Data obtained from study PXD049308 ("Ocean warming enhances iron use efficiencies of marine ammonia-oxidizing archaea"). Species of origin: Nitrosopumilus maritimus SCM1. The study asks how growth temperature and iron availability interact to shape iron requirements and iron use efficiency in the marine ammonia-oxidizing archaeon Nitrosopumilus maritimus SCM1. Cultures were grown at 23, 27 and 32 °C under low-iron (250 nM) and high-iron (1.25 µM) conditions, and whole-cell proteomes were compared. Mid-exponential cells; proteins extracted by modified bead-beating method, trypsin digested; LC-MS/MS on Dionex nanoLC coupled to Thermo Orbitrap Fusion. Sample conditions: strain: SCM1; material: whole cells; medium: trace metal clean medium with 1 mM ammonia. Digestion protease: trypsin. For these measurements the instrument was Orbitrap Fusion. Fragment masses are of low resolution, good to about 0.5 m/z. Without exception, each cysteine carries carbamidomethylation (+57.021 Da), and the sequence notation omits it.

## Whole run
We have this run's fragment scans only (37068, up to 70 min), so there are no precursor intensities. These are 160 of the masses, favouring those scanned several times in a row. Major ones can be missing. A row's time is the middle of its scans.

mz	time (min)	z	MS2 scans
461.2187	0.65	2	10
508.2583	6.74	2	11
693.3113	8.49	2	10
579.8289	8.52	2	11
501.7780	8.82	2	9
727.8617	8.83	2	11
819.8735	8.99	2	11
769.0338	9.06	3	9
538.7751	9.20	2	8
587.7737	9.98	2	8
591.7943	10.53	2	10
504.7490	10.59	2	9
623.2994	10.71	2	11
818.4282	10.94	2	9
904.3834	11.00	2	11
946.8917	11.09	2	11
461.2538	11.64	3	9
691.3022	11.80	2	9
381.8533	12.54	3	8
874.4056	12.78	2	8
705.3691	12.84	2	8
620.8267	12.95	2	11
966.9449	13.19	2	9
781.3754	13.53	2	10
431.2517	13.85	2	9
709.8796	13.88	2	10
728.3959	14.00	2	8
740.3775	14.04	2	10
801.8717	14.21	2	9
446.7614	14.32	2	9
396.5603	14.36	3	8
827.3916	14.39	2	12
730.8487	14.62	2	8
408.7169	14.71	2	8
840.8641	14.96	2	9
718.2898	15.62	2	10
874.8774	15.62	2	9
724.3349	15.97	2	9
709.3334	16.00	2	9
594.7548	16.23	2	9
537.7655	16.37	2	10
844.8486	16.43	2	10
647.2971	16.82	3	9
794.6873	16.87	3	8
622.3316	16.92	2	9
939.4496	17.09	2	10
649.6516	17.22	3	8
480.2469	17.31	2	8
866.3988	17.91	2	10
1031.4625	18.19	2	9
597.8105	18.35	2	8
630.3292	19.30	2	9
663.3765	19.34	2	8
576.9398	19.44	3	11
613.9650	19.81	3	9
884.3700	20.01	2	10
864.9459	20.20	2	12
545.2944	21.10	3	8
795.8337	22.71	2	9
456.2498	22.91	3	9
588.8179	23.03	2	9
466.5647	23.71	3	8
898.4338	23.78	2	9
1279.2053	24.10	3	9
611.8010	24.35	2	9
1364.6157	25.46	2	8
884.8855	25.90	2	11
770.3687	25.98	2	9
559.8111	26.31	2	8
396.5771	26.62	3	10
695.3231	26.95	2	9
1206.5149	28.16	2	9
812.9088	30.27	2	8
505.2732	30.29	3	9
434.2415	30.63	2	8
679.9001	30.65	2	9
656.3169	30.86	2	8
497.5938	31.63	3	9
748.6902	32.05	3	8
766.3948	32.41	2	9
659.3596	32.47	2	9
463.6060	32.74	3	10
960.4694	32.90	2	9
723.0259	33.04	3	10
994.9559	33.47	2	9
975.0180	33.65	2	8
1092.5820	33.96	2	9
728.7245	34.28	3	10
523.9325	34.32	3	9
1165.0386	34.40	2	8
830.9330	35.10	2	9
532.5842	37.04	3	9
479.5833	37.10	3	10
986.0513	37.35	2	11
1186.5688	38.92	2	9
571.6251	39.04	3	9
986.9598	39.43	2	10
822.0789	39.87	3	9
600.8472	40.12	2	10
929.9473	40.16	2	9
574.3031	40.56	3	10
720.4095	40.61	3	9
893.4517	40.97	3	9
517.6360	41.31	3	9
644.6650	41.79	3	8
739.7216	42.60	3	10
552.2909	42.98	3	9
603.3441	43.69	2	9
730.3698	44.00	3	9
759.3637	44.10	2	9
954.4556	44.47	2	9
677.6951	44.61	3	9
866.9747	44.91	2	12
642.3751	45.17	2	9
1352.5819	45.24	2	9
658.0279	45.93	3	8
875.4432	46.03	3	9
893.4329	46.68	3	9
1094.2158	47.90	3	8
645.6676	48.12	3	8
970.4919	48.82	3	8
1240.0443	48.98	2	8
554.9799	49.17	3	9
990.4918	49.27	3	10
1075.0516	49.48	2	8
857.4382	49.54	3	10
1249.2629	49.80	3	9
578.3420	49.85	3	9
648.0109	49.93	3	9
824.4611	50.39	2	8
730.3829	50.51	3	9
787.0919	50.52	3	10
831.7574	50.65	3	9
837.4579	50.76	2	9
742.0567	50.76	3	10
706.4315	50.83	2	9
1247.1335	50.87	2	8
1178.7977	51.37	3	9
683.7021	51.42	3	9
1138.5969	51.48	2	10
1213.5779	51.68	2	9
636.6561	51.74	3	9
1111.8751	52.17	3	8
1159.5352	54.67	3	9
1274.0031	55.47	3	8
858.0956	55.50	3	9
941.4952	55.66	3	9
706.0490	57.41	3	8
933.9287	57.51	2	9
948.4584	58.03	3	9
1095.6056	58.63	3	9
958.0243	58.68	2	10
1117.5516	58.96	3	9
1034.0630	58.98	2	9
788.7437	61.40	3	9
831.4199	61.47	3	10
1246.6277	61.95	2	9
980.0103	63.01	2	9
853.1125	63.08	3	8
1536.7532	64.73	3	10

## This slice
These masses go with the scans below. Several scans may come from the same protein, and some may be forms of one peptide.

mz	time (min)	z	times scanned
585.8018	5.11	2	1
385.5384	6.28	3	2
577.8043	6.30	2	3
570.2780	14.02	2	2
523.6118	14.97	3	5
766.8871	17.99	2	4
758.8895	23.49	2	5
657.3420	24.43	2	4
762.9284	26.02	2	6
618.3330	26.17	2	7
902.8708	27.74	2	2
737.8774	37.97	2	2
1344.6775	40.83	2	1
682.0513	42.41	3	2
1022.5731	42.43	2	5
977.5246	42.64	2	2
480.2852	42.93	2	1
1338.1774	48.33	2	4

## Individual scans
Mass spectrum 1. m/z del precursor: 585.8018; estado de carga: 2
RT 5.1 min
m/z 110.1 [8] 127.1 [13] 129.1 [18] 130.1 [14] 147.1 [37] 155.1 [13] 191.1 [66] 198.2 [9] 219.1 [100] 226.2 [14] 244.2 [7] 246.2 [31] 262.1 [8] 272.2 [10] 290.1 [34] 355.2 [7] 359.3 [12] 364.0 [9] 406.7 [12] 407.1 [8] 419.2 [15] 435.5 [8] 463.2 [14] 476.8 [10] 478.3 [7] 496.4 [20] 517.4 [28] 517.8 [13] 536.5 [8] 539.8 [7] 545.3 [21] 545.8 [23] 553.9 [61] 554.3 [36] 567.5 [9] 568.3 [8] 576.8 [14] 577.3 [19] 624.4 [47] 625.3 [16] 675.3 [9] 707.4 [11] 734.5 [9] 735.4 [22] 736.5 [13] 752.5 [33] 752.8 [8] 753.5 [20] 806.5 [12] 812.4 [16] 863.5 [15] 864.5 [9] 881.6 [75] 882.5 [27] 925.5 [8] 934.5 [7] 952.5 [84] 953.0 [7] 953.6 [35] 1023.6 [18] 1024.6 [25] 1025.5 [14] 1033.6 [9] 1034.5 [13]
Best hit: M[Oxidation]AAEQGAHIVK (secure, 99%)
Source protein: Fructose-bisphosphate aldolase (Nmar_1078, A9A4J6)
Peak assignments: 147.1: y1, 246.2: y2, 359.3: y3, 496.4: y4, 567.5: y5, 624.4: y6, 752.5: y7, 881.6: y8, 952.5: y9, 476.8: y9 2+, 1023.6: y10, 219.1: b2, 290.1: b3, 419.2: b4, 675.3: b7, 812.4: b8, 406.7: b8 2+, 925.5: b9, 1024.6: b10, 129.1: y1-H2O, 478.3: y4-H2O, 734.5: y7-H2O, 735.4: y7-NH3, 863.5: y8-H2O, 934.5: y9-H2O, 272.2: b3-H2O, 191.1: a2, 262.1: a3, 576.8: parent-H2O 2+, 110.1: imm. H, 625.3: y6 isotope, 736.5: y7-NH3 isotope, 864.5: y8-H2O isotope, 882.5: y8 isotope, 1025.5: b10 isotope

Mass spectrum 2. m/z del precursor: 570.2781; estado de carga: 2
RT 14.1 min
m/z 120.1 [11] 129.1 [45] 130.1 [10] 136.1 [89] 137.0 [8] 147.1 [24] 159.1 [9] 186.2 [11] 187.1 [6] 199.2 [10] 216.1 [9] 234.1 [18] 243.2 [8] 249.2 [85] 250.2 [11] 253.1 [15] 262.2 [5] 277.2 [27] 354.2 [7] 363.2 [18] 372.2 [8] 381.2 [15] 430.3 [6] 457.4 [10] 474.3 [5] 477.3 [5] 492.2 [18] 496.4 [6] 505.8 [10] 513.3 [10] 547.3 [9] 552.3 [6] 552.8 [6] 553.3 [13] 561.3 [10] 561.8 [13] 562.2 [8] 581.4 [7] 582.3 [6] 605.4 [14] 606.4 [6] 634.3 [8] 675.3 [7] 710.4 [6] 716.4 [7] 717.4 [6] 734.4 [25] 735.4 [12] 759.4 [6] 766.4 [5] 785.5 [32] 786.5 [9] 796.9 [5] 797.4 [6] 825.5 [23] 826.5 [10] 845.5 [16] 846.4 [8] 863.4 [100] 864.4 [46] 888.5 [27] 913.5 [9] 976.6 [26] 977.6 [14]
Best hit: YLEEIESEK (probable, 95%); YLEEIEESK (outside chance, 5%)
The peaks leave doubt about the order of one residue pair.
Source protein: Pyridoxamine 5'-phosphate oxidase family protein (Nmar_1094, A9A4L2)
Peak assignments, assuming the first: 147.1: y1, 363.2: y3, 492.2: y4, 605.4: y5, 734.4: y6, 863.4: y7, 976.6: y8, 277.2: b2, 129.1: y1-H2O, 474.3: y4-H2O, 716.4: y6-H2O, 759.4: b6-H2O, 249.2: a2, 561.3: parent-H2O 2+, 606.4: y5 isotope, 735.4: y6 isotope, 977.6: y8 isotope

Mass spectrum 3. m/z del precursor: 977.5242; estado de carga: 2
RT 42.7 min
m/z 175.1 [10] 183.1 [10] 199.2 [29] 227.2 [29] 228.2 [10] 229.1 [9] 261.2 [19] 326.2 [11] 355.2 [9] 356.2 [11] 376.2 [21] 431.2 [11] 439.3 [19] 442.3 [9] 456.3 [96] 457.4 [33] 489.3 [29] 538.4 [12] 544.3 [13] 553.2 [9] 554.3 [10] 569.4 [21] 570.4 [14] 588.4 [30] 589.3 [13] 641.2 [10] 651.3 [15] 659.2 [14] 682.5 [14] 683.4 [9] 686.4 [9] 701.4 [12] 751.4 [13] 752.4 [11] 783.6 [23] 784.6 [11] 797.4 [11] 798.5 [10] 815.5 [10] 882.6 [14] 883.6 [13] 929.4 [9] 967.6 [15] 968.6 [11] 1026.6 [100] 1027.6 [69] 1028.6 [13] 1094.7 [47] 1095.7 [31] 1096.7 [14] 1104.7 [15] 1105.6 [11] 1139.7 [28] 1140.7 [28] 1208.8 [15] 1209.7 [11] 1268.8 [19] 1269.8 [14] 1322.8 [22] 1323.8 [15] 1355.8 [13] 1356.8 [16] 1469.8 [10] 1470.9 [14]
Best hit: LLEENSELPDLIVIDGGK (secure, 99%)
Source protein: Excinuclease ABC, C subunit (Nmar_1103, A9A4M1)
Peak assignments: 261.2: y3, 376.2: y4, 489.3: y5, 588.4: y6, 701.4: y7, 929.4: y9, 1026.6: y10, 1139.7: y11, 1268.8: y12, 1355.8: y13, 1469.8: y14, 227.2: b2, 356.2: b3, 686.4: b6, 815.5: b7, 1140.7: b10, 456.3: y9-H2O 2+, 797.4: b7-H2O, 199.2: a2, 589.3: y6 isotope, 1027.6: y10 isotope, 1269.8: y12 isotope

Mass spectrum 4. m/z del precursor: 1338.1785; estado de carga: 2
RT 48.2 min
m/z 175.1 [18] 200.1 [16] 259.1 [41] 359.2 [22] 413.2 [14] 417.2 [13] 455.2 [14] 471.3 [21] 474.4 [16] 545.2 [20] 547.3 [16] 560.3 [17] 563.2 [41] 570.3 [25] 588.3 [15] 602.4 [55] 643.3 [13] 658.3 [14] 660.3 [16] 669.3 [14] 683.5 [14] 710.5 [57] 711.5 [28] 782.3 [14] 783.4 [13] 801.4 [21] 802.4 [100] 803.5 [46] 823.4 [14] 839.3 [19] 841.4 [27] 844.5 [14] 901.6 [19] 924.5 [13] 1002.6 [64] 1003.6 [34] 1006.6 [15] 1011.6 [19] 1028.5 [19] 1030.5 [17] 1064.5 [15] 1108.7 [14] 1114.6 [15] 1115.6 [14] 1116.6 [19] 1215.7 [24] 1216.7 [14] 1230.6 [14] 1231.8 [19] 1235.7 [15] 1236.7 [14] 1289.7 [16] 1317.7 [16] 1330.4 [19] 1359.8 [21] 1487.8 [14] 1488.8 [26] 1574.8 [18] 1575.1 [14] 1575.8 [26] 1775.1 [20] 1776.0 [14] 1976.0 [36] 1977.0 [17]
Best hit: VSGGSSIIGDDLSQEDITVSIQDAIR (secure, 99%)
Source protein: Fructose-bisphosphate aldolase (Nmar_1078, A9A4J6)
Peak assignments: 175.1: y1, 359.2: y3, 474.4: y4, 602.4: y5, 802.4: y7, 901.6: y8, 1002.6: y9, 1230.6: y11, 1359.8: y12, 1487.8: y13, 1574.8: y14, 844.5: y15 2+, 588.3: b7, 570.3: b7-H2O, 683.5: b8-H2O, 560.3: a7, 803.5: y7 isotope, 1003.6: y9 isotope

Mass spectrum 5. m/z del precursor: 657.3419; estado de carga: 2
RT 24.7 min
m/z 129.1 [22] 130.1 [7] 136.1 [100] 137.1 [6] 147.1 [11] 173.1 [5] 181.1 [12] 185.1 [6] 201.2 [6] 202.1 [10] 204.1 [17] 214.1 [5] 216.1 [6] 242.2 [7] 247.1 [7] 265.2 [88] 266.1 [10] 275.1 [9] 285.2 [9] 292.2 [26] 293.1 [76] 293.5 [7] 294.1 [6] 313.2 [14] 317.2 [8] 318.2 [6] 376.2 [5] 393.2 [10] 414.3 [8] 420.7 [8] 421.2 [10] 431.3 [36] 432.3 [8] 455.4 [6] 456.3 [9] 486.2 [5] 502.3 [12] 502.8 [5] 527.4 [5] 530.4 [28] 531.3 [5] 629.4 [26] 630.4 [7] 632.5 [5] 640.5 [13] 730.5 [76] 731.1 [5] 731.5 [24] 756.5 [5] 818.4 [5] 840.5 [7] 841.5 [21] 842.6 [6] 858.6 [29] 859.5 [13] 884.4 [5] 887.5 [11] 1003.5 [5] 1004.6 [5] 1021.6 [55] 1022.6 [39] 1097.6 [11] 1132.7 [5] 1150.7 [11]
Best hit: YEYQTVVNLGK (secure, 99%)
Source protein: Fructose-bisphosphate aldolase (Nmar_1078, A9A4J6)
Peak assignments: 147.1: y1, 204.1: y2, 317.2: y3, 431.3: y4, 530.4: y5, 629.4: y6, 730.5: y7, 858.6: y8, 1021.6: y9, 1150.7: y10, 293.1: b2, 456.3: b3, 129.1: y1-H2O, 414.3: y4-NH3, 840.5: y8-H2O, 841.5: y8-NH3, 1003.5: y9-H2O, 1004.6: y9-NH3, 502.3: y9-H2O 2+, 1132.7: y10-H2O, 275.1: b2-H2O, 265.2: a2, 432.3: y4 isotope, 531.3: y5 isotope, 630.4: y6 isotope, 842.6: y8-NH3 isotope, 859.5: y8 isotope, 1022.6: y9 isotope

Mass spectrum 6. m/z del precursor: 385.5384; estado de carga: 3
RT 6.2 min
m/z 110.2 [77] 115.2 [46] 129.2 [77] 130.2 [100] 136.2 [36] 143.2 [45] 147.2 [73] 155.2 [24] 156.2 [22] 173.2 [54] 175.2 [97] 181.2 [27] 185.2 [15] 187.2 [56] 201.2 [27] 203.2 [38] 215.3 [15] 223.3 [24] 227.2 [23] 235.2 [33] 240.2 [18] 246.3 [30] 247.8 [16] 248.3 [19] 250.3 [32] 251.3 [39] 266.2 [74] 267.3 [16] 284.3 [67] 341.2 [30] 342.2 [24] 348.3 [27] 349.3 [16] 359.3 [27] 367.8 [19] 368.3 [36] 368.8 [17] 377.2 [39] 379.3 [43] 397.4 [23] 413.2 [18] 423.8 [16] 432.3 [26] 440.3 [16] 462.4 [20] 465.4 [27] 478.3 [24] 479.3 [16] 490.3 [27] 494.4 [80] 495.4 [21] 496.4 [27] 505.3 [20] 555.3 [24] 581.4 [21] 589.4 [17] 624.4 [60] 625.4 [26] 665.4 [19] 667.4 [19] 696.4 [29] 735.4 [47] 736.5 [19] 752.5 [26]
Against scan 1, this peptide measures about 16.00 Da lighter. Shared peaks include scan 1's y1, y2, y3, y4, y6 and y7. Shifted by that mass: scan 1's b2 to 203.2.
Best hit: MAAEQGAHIVK (secure, 99%)
Source protein: Fructose-bisphosphate aldolase (Nmar_1078, A9A4J6)
Peak assignments: 147.2: y1, 246.3: y2, 359.3: y3, 496.4: y4, 284.3: y5 2+, 624.4: y6, 752.5: y7, 203.2: b2, 266.2: b5 2+, 129.2: y1-H2O, 185.2: b2-H2O, 175.2: a2, 110.2: imm. H, 625.4: y6 isotope

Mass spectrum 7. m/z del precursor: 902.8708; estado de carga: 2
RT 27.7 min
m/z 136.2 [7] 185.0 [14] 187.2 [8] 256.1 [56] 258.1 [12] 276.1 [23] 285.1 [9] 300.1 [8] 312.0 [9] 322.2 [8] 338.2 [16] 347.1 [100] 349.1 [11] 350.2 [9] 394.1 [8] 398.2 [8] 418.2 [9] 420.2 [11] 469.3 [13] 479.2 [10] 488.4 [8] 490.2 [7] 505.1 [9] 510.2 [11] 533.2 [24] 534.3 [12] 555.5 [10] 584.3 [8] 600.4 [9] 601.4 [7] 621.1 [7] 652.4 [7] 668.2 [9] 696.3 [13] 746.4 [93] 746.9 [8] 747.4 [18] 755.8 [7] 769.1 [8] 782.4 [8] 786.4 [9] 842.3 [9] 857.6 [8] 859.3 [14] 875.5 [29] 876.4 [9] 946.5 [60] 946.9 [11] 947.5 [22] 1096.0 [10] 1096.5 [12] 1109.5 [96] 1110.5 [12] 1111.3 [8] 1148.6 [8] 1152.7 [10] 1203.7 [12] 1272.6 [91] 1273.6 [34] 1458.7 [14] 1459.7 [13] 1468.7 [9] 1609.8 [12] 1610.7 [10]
Best hit: DCAWYYAEPNDAAMK (secure, 99%)
Source protein: DUF427 domain-containing protein (Nmar_0782, A9A5G7)
Peak assignments: 349.1: y3, 420.2: y4, 746.4: y7, 875.5: y8, 946.5: y9, 1109.5: y10, 555.5: y10 2+, 1272.6: y11, 1458.7: y12, 276.1: b2, 347.1: b3, 533.2: b4, 696.3: b5, 859.3: b6, 258.1: b2-H2O, 842.3: b6-NH3, 505.1: a4, 668.2: a5, 136.2: imm. Y, 534.3: b4 isotope, 876.4: y8 isotope, 1110.5: y10 isotope, 1273.6: y11 isotope, 1459.7: y12 isotope

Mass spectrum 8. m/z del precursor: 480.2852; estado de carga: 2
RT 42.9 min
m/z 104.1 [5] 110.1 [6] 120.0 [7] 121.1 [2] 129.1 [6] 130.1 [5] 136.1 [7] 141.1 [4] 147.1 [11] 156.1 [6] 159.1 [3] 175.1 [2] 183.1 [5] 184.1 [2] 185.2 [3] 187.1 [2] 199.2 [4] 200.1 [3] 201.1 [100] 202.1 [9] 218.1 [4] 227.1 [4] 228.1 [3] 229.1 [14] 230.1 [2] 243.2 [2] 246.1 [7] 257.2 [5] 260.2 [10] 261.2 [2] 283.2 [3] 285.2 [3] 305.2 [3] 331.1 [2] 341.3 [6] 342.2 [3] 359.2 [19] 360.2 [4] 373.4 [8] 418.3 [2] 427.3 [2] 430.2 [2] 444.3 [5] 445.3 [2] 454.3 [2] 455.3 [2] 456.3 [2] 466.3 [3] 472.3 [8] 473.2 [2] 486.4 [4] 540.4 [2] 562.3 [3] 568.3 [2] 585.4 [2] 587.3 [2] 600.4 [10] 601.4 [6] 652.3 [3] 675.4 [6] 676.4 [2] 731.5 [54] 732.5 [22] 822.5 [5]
Best hit: DIMNLILK (secure, 99%)
Source protein: Excinuclease ABC, C subunit (Nmar_1103, A9A4M1)
Peak assignments: 147.1: y1, 260.2: y2, 373.4: y3, 486.4: y4, 600.4: y5, 731.5: y6, 229.1: b2, 587.3: b5, 129.1: y1-H2O, 201.1: a2, 104.1: imm. M, 732.5: y6 isotope

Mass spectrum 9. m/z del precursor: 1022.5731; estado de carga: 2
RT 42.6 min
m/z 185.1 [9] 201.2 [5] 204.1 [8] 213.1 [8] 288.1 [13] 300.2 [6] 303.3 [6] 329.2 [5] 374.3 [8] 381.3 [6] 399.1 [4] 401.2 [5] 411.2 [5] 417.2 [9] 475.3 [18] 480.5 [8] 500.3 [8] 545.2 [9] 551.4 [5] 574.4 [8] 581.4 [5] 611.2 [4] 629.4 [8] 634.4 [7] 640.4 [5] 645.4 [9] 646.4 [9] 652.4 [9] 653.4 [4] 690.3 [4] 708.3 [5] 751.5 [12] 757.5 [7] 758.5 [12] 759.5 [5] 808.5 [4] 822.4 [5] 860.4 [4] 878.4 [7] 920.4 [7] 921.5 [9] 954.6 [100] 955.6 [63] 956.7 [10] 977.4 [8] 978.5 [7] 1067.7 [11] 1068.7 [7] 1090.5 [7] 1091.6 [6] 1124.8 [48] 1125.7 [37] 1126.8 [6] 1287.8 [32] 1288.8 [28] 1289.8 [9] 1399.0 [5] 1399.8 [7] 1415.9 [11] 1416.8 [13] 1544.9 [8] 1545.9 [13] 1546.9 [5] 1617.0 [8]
Best hit: LVSEAEQYGIPVLAVTAVGK (secure, 99%)
Source protein: Fructose-bisphosphate aldolase (Nmar_1078, A9A4J6)
Peak assignments: 204.1: y2, 303.3: y3, 374.3: y4, 475.3: y5, 574.4: y6, 645.4: y7, 758.5: y8, 954.6: y10, 1067.7: y11, 1124.8: y12, 1287.8: y13, 1415.9: y14, 1544.9: y15, 808.5: y16 2+, 213.1: b2, 300.2: b3, 500.3: b5, 629.4: b6, 757.5: b7, 920.4: b8, 977.4: b9, 1090.5: b10, 1399.8: b13, 411.2: b4-H2O, 611.2: b6-H2O, 185.1: a2, 401.2: a4, 759.5: y8 isotope, 955.6: y10 isotope, 1068.7: y11 isotope, 1091.6: b10 isotope, 1125.7: y12 isotope, 1288.8: y13 isotope

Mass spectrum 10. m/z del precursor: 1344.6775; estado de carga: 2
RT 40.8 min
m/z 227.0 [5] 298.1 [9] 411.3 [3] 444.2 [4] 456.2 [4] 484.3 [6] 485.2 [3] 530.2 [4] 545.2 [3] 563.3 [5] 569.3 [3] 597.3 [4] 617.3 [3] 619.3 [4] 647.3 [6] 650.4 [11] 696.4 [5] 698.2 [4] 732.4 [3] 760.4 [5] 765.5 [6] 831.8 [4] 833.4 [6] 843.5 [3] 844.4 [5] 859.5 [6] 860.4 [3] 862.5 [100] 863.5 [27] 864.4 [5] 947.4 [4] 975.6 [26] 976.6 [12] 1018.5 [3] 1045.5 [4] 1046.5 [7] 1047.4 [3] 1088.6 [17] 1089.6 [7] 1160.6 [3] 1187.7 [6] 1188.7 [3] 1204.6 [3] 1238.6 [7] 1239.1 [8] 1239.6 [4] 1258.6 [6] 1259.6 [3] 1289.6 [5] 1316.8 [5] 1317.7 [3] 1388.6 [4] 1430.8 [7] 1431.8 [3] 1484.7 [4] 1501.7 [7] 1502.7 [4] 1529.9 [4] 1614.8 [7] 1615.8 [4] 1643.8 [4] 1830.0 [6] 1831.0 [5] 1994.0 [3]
Best hit: LVPEAWYGENVNEVIIPDSTESVK (secure, 99%)
Source protein: SNF2-related protein (Nmar_0726, A9A4D3)
Peak assignments: 563.3: y5, 650.4: y6, 862.5: y8, 975.6: y9, 1088.6: y10, 1187.7: y11, 1316.8: y12, 1430.8: y13, 1529.9: y14, 1643.8: y15, 1830.0: y17, 1238.6: y22 2+, 696.4: b6, 859.5: b7, 1045.5: b9, 1258.6: b11, 1501.7: b13, 444.2: y4-H2O, 545.2: y5-H2O, 844.4: y8-H2O, 1484.7: b13-NH3, 411.3: a4, 860.4: b7 isotope, 863.5: y8 isotope, 976.6: y9 isotope, 1089.6: y10 isotope, 1188.7: y11 isotope, 1259.6: b11 isotope, 1317.7: y12 isotope, 1431.8: y13 isotope, 1502.7: b13 isotope, 1831.0: y17 isotope

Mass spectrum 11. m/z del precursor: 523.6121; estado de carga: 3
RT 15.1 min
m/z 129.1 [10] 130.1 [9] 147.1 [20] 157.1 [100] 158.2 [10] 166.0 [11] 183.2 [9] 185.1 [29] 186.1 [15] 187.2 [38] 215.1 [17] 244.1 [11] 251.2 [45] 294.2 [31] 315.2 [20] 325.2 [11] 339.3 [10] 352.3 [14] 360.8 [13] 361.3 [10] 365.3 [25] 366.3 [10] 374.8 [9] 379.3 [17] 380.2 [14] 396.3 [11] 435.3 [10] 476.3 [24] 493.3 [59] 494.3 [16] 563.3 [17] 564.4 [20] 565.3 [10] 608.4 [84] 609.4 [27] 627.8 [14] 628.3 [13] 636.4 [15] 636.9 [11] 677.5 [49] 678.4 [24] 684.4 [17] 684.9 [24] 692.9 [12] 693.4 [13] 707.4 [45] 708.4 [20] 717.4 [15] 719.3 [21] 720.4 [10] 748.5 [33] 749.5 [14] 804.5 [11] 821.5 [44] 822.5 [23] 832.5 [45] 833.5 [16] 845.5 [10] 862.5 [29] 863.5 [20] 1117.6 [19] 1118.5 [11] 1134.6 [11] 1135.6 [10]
Best hit: AIIHQNANVDQAFK (secure, 99%)
Source protein: Fructose-bisphosphate aldolase (Nmar_1078, A9A4J6)
Peak assignments: 147.1: y1, 294.2: y2, 365.3: y3, 183.2: y3 2+, 493.3: y4, 608.4: y5, 707.4: y6, 821.5: y7, 1134.6: y10, 636.4: y11 2+, 692.9: y12 2+, 185.1: b2, 435.3: b4, 563.3: b5, 677.5: b6, 339.3: b6 2+, 748.5: b7, 374.8: b7 2+, 862.5: b8, 129.1: y1-H2O, 476.3: y4-NH3, 804.5: y7-NH3, 1117.6: y10-NH3, 157.1: a2, 494.3: y4 isotope, 609.4: y5 isotope, 678.4: b6 isotope, 708.4: y6 isotope, 822.5: y7 isotope, 863.5: b8 isotope, 1118.5: y10-NH3 isotope, 1135.6: y10 isotope

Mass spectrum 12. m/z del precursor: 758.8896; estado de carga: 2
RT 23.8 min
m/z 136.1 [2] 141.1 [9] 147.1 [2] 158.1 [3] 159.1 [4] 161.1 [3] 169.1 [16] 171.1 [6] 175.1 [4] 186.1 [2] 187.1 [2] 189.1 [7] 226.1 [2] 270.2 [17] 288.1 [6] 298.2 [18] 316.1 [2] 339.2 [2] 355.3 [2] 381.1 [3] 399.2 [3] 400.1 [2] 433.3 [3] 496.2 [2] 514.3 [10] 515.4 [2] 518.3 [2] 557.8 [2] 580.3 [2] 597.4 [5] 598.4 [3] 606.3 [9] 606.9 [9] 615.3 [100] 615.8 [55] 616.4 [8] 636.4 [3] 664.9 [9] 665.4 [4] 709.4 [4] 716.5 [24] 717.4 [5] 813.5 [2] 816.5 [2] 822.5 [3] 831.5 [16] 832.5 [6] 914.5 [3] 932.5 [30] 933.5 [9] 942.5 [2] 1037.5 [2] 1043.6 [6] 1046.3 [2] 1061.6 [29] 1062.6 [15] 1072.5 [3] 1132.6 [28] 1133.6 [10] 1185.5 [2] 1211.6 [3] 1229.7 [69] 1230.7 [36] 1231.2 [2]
Best hit: TSVPAETDTPMVLR (secure, 99%)
Source protein: Fructose-bisphosphate aldolase (Nmar_1078, A9A4J6)
Peak assignments: 175.1: y1, 518.3: y4, 615.3: y5, 716.5: y6, 831.5: y7, 932.5: y8, 1061.6: y9, 1132.6: y10, 1229.7: y11, 664.9: y12 2+, 189.1: b2, 158.1: y1-NH3, 597.4: y5-H2O, 813.5: y7-H2O, 914.5: y8-H2O, 1043.6: y9-H2O, 606.3: y11-H2O 2+, 171.1: b2-H2O, 270.2: b3-H2O, 161.1: a2, 717.4: y6 isotope, 832.5: y7 isotope, 933.5: y8 isotope, 1062.6: y9 isotope, 1133.6: y10 isotope, 1230.7: y11 isotope

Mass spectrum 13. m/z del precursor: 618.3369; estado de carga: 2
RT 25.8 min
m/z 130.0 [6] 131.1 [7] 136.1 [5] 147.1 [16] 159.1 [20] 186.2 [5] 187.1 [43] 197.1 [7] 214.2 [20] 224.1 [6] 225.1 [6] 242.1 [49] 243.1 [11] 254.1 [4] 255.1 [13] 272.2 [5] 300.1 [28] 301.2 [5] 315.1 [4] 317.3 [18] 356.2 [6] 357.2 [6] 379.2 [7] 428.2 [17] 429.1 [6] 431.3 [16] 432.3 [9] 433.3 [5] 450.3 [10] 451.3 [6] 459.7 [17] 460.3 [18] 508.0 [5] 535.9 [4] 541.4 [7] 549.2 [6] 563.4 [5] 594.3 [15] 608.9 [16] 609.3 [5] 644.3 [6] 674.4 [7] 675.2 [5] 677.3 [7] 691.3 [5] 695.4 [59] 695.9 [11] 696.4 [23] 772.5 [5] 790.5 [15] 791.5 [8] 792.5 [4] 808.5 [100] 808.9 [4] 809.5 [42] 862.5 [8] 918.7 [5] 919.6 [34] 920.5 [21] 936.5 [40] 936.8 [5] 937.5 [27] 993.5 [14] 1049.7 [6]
Best hit: DALQLTYNAVK (secure, 99%)
Source protein: Fructose-bisphosphate aldolase (Nmar_1078, A9A4J6)
Peak assignments: 147.1: y1, 317.3: y3, 431.3: y4, 594.3: y5, 695.4: y6, 808.5: y7, 936.5: y8, 1049.7: y9, 187.1: b2, 300.1: b3, 428.2: b4, 541.4: b5, 919.6: b8, 130.0: y1-NH3, 677.3: y6-H2O, 790.5: y7-H2O, 918.7: y8-H2O, 459.7: y8-H2O 2+, 159.1: a2, 272.2: a3, 609.3: parent-H2O 2+, 136.1: imm. Y, 429.1: b4 isotope, 791.5: y7-H2O isotope, 920.5: b8 isotope

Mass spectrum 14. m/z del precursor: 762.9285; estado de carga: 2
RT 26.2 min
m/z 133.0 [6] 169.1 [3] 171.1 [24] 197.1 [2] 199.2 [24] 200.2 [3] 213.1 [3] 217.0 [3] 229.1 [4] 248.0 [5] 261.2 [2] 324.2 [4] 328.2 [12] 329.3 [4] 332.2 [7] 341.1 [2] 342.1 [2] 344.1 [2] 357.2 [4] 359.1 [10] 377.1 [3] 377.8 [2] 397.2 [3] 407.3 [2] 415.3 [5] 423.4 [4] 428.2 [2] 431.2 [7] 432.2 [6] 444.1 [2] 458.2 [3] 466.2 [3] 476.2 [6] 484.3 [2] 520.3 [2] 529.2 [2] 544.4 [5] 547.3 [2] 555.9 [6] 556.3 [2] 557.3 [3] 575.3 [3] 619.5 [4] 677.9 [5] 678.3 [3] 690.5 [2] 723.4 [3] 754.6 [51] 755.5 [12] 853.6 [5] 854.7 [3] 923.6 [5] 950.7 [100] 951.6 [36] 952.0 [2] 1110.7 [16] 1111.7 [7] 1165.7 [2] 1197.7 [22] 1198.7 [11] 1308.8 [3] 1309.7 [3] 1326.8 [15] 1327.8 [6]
Best hit: VVESCPVPIIVAGGK (secure, 99%)
Source protein: Fructose-bisphosphate aldolase (Nmar_1078, A9A4J6)
Peak assignments: 261.2: y3, 332.2: y4, 431.2: y5, 544.4: y6, 754.6: y8, 853.6: y9, 950.7: y10, 1110.7: y11, 555.9: y11 2+, 1197.7: y12, 1326.8: y13, 199.2: b2, 328.2: b3, 415.3: b4, 575.3: b5, 1308.8: y13-H2O, 1309.7: y13-NH3, 397.2: b4-H2O, 557.3: b5-H2O, 171.1: a2, 547.3: a5, 1165.7: a11, 755.5: y8 isotope, 854.7: y9 isotope, 951.6: y10 isotope, 1111.7: y11 isotope, 1198.7: y12 isotope, 1327.8: y13 isotope

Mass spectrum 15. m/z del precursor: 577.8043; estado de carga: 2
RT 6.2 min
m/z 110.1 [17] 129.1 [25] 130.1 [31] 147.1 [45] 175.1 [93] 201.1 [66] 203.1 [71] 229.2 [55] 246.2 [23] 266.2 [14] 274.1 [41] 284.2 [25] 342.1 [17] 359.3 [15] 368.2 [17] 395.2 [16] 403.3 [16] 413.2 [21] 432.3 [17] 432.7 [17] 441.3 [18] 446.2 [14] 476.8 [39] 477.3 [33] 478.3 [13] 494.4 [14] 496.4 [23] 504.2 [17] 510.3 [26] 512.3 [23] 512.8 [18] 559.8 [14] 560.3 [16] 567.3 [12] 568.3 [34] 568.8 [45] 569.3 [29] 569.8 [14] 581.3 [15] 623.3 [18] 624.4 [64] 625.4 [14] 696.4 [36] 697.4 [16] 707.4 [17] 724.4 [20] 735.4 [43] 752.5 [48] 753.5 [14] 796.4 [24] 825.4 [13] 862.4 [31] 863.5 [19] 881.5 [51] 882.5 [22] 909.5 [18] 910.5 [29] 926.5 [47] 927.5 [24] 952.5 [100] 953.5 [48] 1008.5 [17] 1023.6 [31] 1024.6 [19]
The same neutral mass as scan 6, at another charge and at about the same time. The peaks in common include that scan's b2, y1, y3, y4, y5 2+, y6 and y7.
Best hit: MAAEQGAHIVK (secure, 99%)
Source protein: Fructose-bisphosphate aldolase (Nmar_1078, A9A4J6)
Peak assignments: 147.1: y1, 359.3: y3, 496.4: y4, 567.3: y5, 284.2: y5 2+, 624.4: y6, 752.5: y7, 881.5: y8, 441.3: y8 2+, 952.5: y9, 476.8: y9 2+, 1023.6: y10, 512.3: y10 2+, 203.1: b2, 274.1: b3, 403.3: b4, 796.4: b8, 909.5: b9, 1008.5: b10, 129.1: y1-H2O, 130.1: y1-NH3, 175.1: a2, 560.3: a6, 246.2: y2 or a3, 568.8: parent-H2O 2+, 110.1: imm. H, 625.4: y6 isotope, 753.5: y7 isotope, 882.5: y8 isotope, 953.5: y9 isotope, 1024.6: y10 isotope

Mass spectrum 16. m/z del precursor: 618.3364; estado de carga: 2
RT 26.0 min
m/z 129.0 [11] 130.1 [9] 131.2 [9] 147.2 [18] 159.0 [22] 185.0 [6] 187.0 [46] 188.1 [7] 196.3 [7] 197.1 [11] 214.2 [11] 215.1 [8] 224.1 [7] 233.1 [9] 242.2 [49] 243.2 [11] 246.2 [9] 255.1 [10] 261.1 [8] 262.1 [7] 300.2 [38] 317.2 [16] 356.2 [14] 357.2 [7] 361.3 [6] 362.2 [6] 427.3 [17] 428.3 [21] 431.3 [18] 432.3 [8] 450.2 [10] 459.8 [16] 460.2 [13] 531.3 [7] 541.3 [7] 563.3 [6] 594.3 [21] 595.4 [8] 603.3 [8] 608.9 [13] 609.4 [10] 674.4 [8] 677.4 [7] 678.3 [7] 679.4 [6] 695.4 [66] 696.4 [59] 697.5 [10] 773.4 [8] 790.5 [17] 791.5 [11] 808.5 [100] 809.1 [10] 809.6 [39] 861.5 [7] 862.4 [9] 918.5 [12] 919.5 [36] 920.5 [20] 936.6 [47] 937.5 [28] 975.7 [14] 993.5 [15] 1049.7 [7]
The same precursor as scan 13 and at about the same time. The peaks in common include that scan's y1, y3, y4, y5, y6, y7, y8 and y9.
Best hit: DALQLTYNAVK (secure, 99%)
Source protein: Fructose-bisphosphate aldolase (Nmar_1078, A9A4J6)
Peak assignments: 147.2: y1, 246.2: y2, 317.2: y3, 431.3: y4, 594.3: y5, 695.4: y6, 808.5: y7, 936.6: y8, 1049.7: y9, 187.0: b2, 300.2: b3, 428.3: b4, 541.3: b5, 919.5: b8, 129.0: y1-H2O, 677.4: y6-H2O, 678.3: y6-NH3, 790.5: y7-H2O, 918.5: y8-H2O, 159.0: a2, 609.4: parent-H2O 2+, 595.4: y5 isotope, 920.5: b8 isotope, 937.5: y8 isotope

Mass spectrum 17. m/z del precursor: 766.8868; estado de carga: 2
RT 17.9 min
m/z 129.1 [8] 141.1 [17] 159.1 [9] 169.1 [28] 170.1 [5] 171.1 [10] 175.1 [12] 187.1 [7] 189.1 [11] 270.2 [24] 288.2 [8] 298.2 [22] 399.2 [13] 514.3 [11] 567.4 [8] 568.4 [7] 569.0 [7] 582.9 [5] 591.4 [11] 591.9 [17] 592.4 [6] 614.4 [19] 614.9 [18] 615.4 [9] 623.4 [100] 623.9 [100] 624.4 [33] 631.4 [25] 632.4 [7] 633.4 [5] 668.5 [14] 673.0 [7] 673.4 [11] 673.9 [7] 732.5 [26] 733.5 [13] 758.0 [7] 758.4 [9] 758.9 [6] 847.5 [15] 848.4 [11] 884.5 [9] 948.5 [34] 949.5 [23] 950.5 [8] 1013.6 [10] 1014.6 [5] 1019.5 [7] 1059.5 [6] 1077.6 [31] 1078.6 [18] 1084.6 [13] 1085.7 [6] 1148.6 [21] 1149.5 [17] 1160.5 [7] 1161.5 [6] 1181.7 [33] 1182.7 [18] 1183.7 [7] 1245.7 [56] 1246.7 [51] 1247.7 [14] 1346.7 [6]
Relative to scan 12, this peptide measures about 15.99 Da heavier. The peaks in common include scan 12's b2 and y1. Shifted by that mass: that scan's y5 to 631.4, y6 to 732.5, y7 to 847.5, y8 to 948.5, y9 to 1077.6.
Best hit: TSVPAETDTPM[Oxidation]VLR (secure, 99%)
Source protein: Fructose-bisphosphate aldolase (Nmar_1078, A9A4J6)
Peak assignments: 175.1: y1, 631.4: y5, 732.5: y6, 847.5: y7, 948.5: y8, 1077.6: y9, 1148.6: y10, 1245.7: y11, 623.4: y11 2+, 673.0: y12 2+, 189.1: b2, 1059.5: y9-H2O, 171.1: b2-H2O, 270.2: b3-H2O, 567.4: b6-H2O, 668.5: b7-H2O, 884.5: b9-H2O, 614.4: y5-NH3 or y11-H2O 2+, 758.0: parent-H2O 2+, 632.4: y5 isotope, 733.5: y6 isotope, 949.5: y8 isotope, 1078.6: y9 isotope, 1149.5: y10 isotope, 1246.7: y11 isotope

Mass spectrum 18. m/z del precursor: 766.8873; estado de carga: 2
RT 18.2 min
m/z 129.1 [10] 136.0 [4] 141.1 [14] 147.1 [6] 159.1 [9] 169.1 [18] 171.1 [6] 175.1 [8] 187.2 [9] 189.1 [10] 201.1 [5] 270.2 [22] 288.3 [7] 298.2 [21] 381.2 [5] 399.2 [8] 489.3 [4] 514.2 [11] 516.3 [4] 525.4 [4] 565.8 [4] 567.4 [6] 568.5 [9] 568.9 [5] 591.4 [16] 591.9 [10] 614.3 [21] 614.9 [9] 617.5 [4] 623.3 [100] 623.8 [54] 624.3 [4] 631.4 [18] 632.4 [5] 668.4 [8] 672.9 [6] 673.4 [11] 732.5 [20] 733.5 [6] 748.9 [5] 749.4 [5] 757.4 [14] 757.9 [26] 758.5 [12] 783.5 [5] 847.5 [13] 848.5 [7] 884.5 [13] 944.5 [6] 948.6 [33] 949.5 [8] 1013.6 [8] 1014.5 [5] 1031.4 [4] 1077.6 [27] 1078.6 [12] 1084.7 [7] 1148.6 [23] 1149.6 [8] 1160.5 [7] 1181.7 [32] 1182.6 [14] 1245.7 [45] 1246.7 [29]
The same precursor as scan 17 and at about the same time. Recurring here: that scan's y6, y7, y8, y9, y10, y11, y11 2+ and y12 2+.
Best hit: TSVPAETDTPM[Oxidation]VLR (secure, 99%)
Source protein: Fructose-bisphosphate aldolase (Nmar_1078, A9A4J6)
Peak assignments: 175.1: y1, 631.4: y5, 732.5: y6, 847.5: y7, 948.6: y8, 1077.6: y9, 1148.6: y10, 1245.7: y11, 623.3: y11 2+, 672.9: y12 2+, 189.1: b2, 516.3: y4-H2O, 565.8: y10-H2O 2+, 171.1: b2-H2O, 270.2: b3-H2O, 567.4: b6-H2O, 668.4: b7-H2O, 783.5: b8-H2O, 884.5: b9-H2O, 614.3: y5-NH3 or y11-H2O 2+, 757.9: parent-H2O 2+, 632.4: y5 isotope, 733.5: y6 isotope, 848.5: y7 isotope, 949.5: y8 isotope, 1078.6: y9 isotope, 1149.6: y10 isotope, 1246.7: y11 isotope

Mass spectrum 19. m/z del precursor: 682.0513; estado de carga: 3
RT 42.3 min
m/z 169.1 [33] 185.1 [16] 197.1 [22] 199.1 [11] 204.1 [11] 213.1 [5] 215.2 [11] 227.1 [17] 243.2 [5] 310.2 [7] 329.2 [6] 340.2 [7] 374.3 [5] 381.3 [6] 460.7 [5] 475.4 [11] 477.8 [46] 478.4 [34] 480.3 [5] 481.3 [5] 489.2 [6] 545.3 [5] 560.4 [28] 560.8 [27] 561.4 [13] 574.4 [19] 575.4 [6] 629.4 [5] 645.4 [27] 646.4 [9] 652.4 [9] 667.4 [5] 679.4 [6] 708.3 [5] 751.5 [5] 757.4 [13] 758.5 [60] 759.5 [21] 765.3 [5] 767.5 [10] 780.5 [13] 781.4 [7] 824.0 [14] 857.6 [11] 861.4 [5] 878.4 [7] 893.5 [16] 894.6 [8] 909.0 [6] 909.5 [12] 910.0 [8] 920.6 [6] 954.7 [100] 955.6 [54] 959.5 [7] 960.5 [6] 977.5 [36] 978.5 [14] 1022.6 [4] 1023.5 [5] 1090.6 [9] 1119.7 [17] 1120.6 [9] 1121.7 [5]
Same neutral mass as scan 9, at another charge and at about the same time. Recurring here: scan 9's b10, y2, y4, y5, y6, y7, y8 and y10.
Best hit: LVSEAEQYGIPVLAVTAVGK (secure, 99%)
Source protein: Fructose-bisphosphate aldolase (Nmar_1078, A9A4J6)
Peak assignments: 204.1: y2, 374.3: y4, 475.4: y5, 574.4: y6, 645.4: y7, 758.5: y8, 857.6: y9, 954.7: y10, 477.8: y10 2+, 213.1: b2, 215.2: b4 2+, 629.4: b6, 757.4: b7, 920.6: b8, 977.5: b9, 1090.6: b10, 959.5: b9-H2O, 185.1: a2, 575.4: y6 isotope, 646.4: y7 isotope, 759.5: y8 isotope, 955.6: y10 isotope, 978.5: b9 isotope

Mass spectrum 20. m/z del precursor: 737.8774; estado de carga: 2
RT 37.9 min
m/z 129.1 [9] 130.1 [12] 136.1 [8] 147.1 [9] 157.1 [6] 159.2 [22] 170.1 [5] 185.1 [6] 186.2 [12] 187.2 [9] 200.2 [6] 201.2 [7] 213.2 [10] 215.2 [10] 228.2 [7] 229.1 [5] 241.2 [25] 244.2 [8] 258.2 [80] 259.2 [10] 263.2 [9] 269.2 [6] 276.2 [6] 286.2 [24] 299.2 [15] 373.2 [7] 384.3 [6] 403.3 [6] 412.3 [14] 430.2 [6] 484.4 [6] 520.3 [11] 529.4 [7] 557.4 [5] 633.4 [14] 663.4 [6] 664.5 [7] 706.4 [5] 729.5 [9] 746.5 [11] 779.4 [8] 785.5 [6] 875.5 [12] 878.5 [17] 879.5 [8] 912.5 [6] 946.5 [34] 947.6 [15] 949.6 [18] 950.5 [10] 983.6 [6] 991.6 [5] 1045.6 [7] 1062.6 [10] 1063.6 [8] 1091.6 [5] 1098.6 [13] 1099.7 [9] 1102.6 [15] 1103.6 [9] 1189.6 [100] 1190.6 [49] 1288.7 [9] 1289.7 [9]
Best hit: WVSGVAEILDEEK (secure, 99%)
Source protein: Pyridoxamine 5'-phosphate oxidase family protein (Nmar_1094, A9A4L2)
Peak assignments: 147.1: y1, 276.2: y2, 520.3: y4, 633.4: y5, 746.5: y6, 875.5: y7, 946.5: y8, 1045.6: y9, 1102.6: y10, 1189.6: y11, 1288.7: y12, 286.2: b2, 373.2: b3, 430.2: b4, 529.4: b5, 129.1: y1-H2O, 130.1: y1-NH3, 269.2: b2-NH3, 412.3: b4-H2O, 258.2: a2, 947.6: y8 isotope, 1103.6: y10 isotope, 1190.6: y11 isotope, 1289.7: y12 isotope

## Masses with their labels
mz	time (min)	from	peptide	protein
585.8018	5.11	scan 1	M[Oxidation]AAEQGAHIVK	Fructose-bisphosphate aldolase (A9A4J6)
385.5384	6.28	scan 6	MAAEQGAHIVK	Fructose-bisphosphate aldolase (A9A4J6)
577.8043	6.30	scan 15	MAAEQGAHIVK	Fructose-bisphosphate aldolase (A9A4J6)
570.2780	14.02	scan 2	YLEEIESEK	Pyridoxamine 5'-phosphate oxidase family protein (A9A4L2)
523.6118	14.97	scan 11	AIIHQNANVDQAFK	Fructose-bisphosphate aldolase (A9A4J6)
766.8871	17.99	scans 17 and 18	TSVPAETDTPM[Oxidation]VLR	Fructose-bisphosphate aldolase (A9A4J6)
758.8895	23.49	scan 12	TSVPAETDTPMVLR	Fructose-bisphosphate aldolase (A9A4J6)
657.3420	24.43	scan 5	YEYQTVVNLGK	Fructose-bisphosphate aldolase (A9A4J6)
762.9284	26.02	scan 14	VVESCPVPIIVAGGK	Fructose-bisphosphate aldolase (A9A4J6)
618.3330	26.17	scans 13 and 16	DALQLTYNAVK	Fructose-bisphosphate aldolase (A9A4J6)
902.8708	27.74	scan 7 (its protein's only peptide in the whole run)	DCAWYYAEPNDAAMK	DUF427 domain-containing protein (A9A5G7) (rests on one peptide)
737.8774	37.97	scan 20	WVSGVAEILDEEK	Pyridoxamine 5'-phosphate oxidase family protein (A9A4L2)
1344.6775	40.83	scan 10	LVPEAWYGENVNEVIIPDSTESVK	SNF2-related protein (A9A4D3)
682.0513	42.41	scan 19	LVSEAEQYGIPVLAVTAVGK	Fructose-bisphosphate aldolase (A9A4J6)
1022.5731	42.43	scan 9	LVSEAEQYGIPVLAVTAVGK	Fructose-bisphosphate aldolase (A9A4J6)
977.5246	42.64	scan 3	LLEENSELPDLIVIDGGK	Excinuclease ABC, C subunit (A9A4M1)
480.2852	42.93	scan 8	DIMNLILK	Excinuclease ABC, C subunit (A9A4M1)
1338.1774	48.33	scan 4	VSGGSSIIGDDLSQEDITVSIQDAIR	Fructose-bisphosphate aldolase (A9A4J6)

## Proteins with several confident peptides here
- Scans 1, 4, 5, 6, 9, 11, 12, 13, 14, 15, 16, 17, 18 and 19: 8 peptides of Fructose-bisphosphate aldolase (Nmar_1078, A9A4J6). These scans cover residues 63-102, 118-148, 163-173, 183-197, 203-213 and 240-253 of its 331 residues.
- Scans 2 and 20: 2 peptides of Pyridoxamine 5'-phosphate oxidase family protein (Nmar_1094, A9A4L2). These scans cover residues 11-19 and 81-93 of its 130 residues.
- Scans 3 and 8: 2 peptides of Excinuclease ABC, C subunit (Nmar_1103, A9A4M1). These scans cover residues 342-349 and 437-454 of its 528 residues.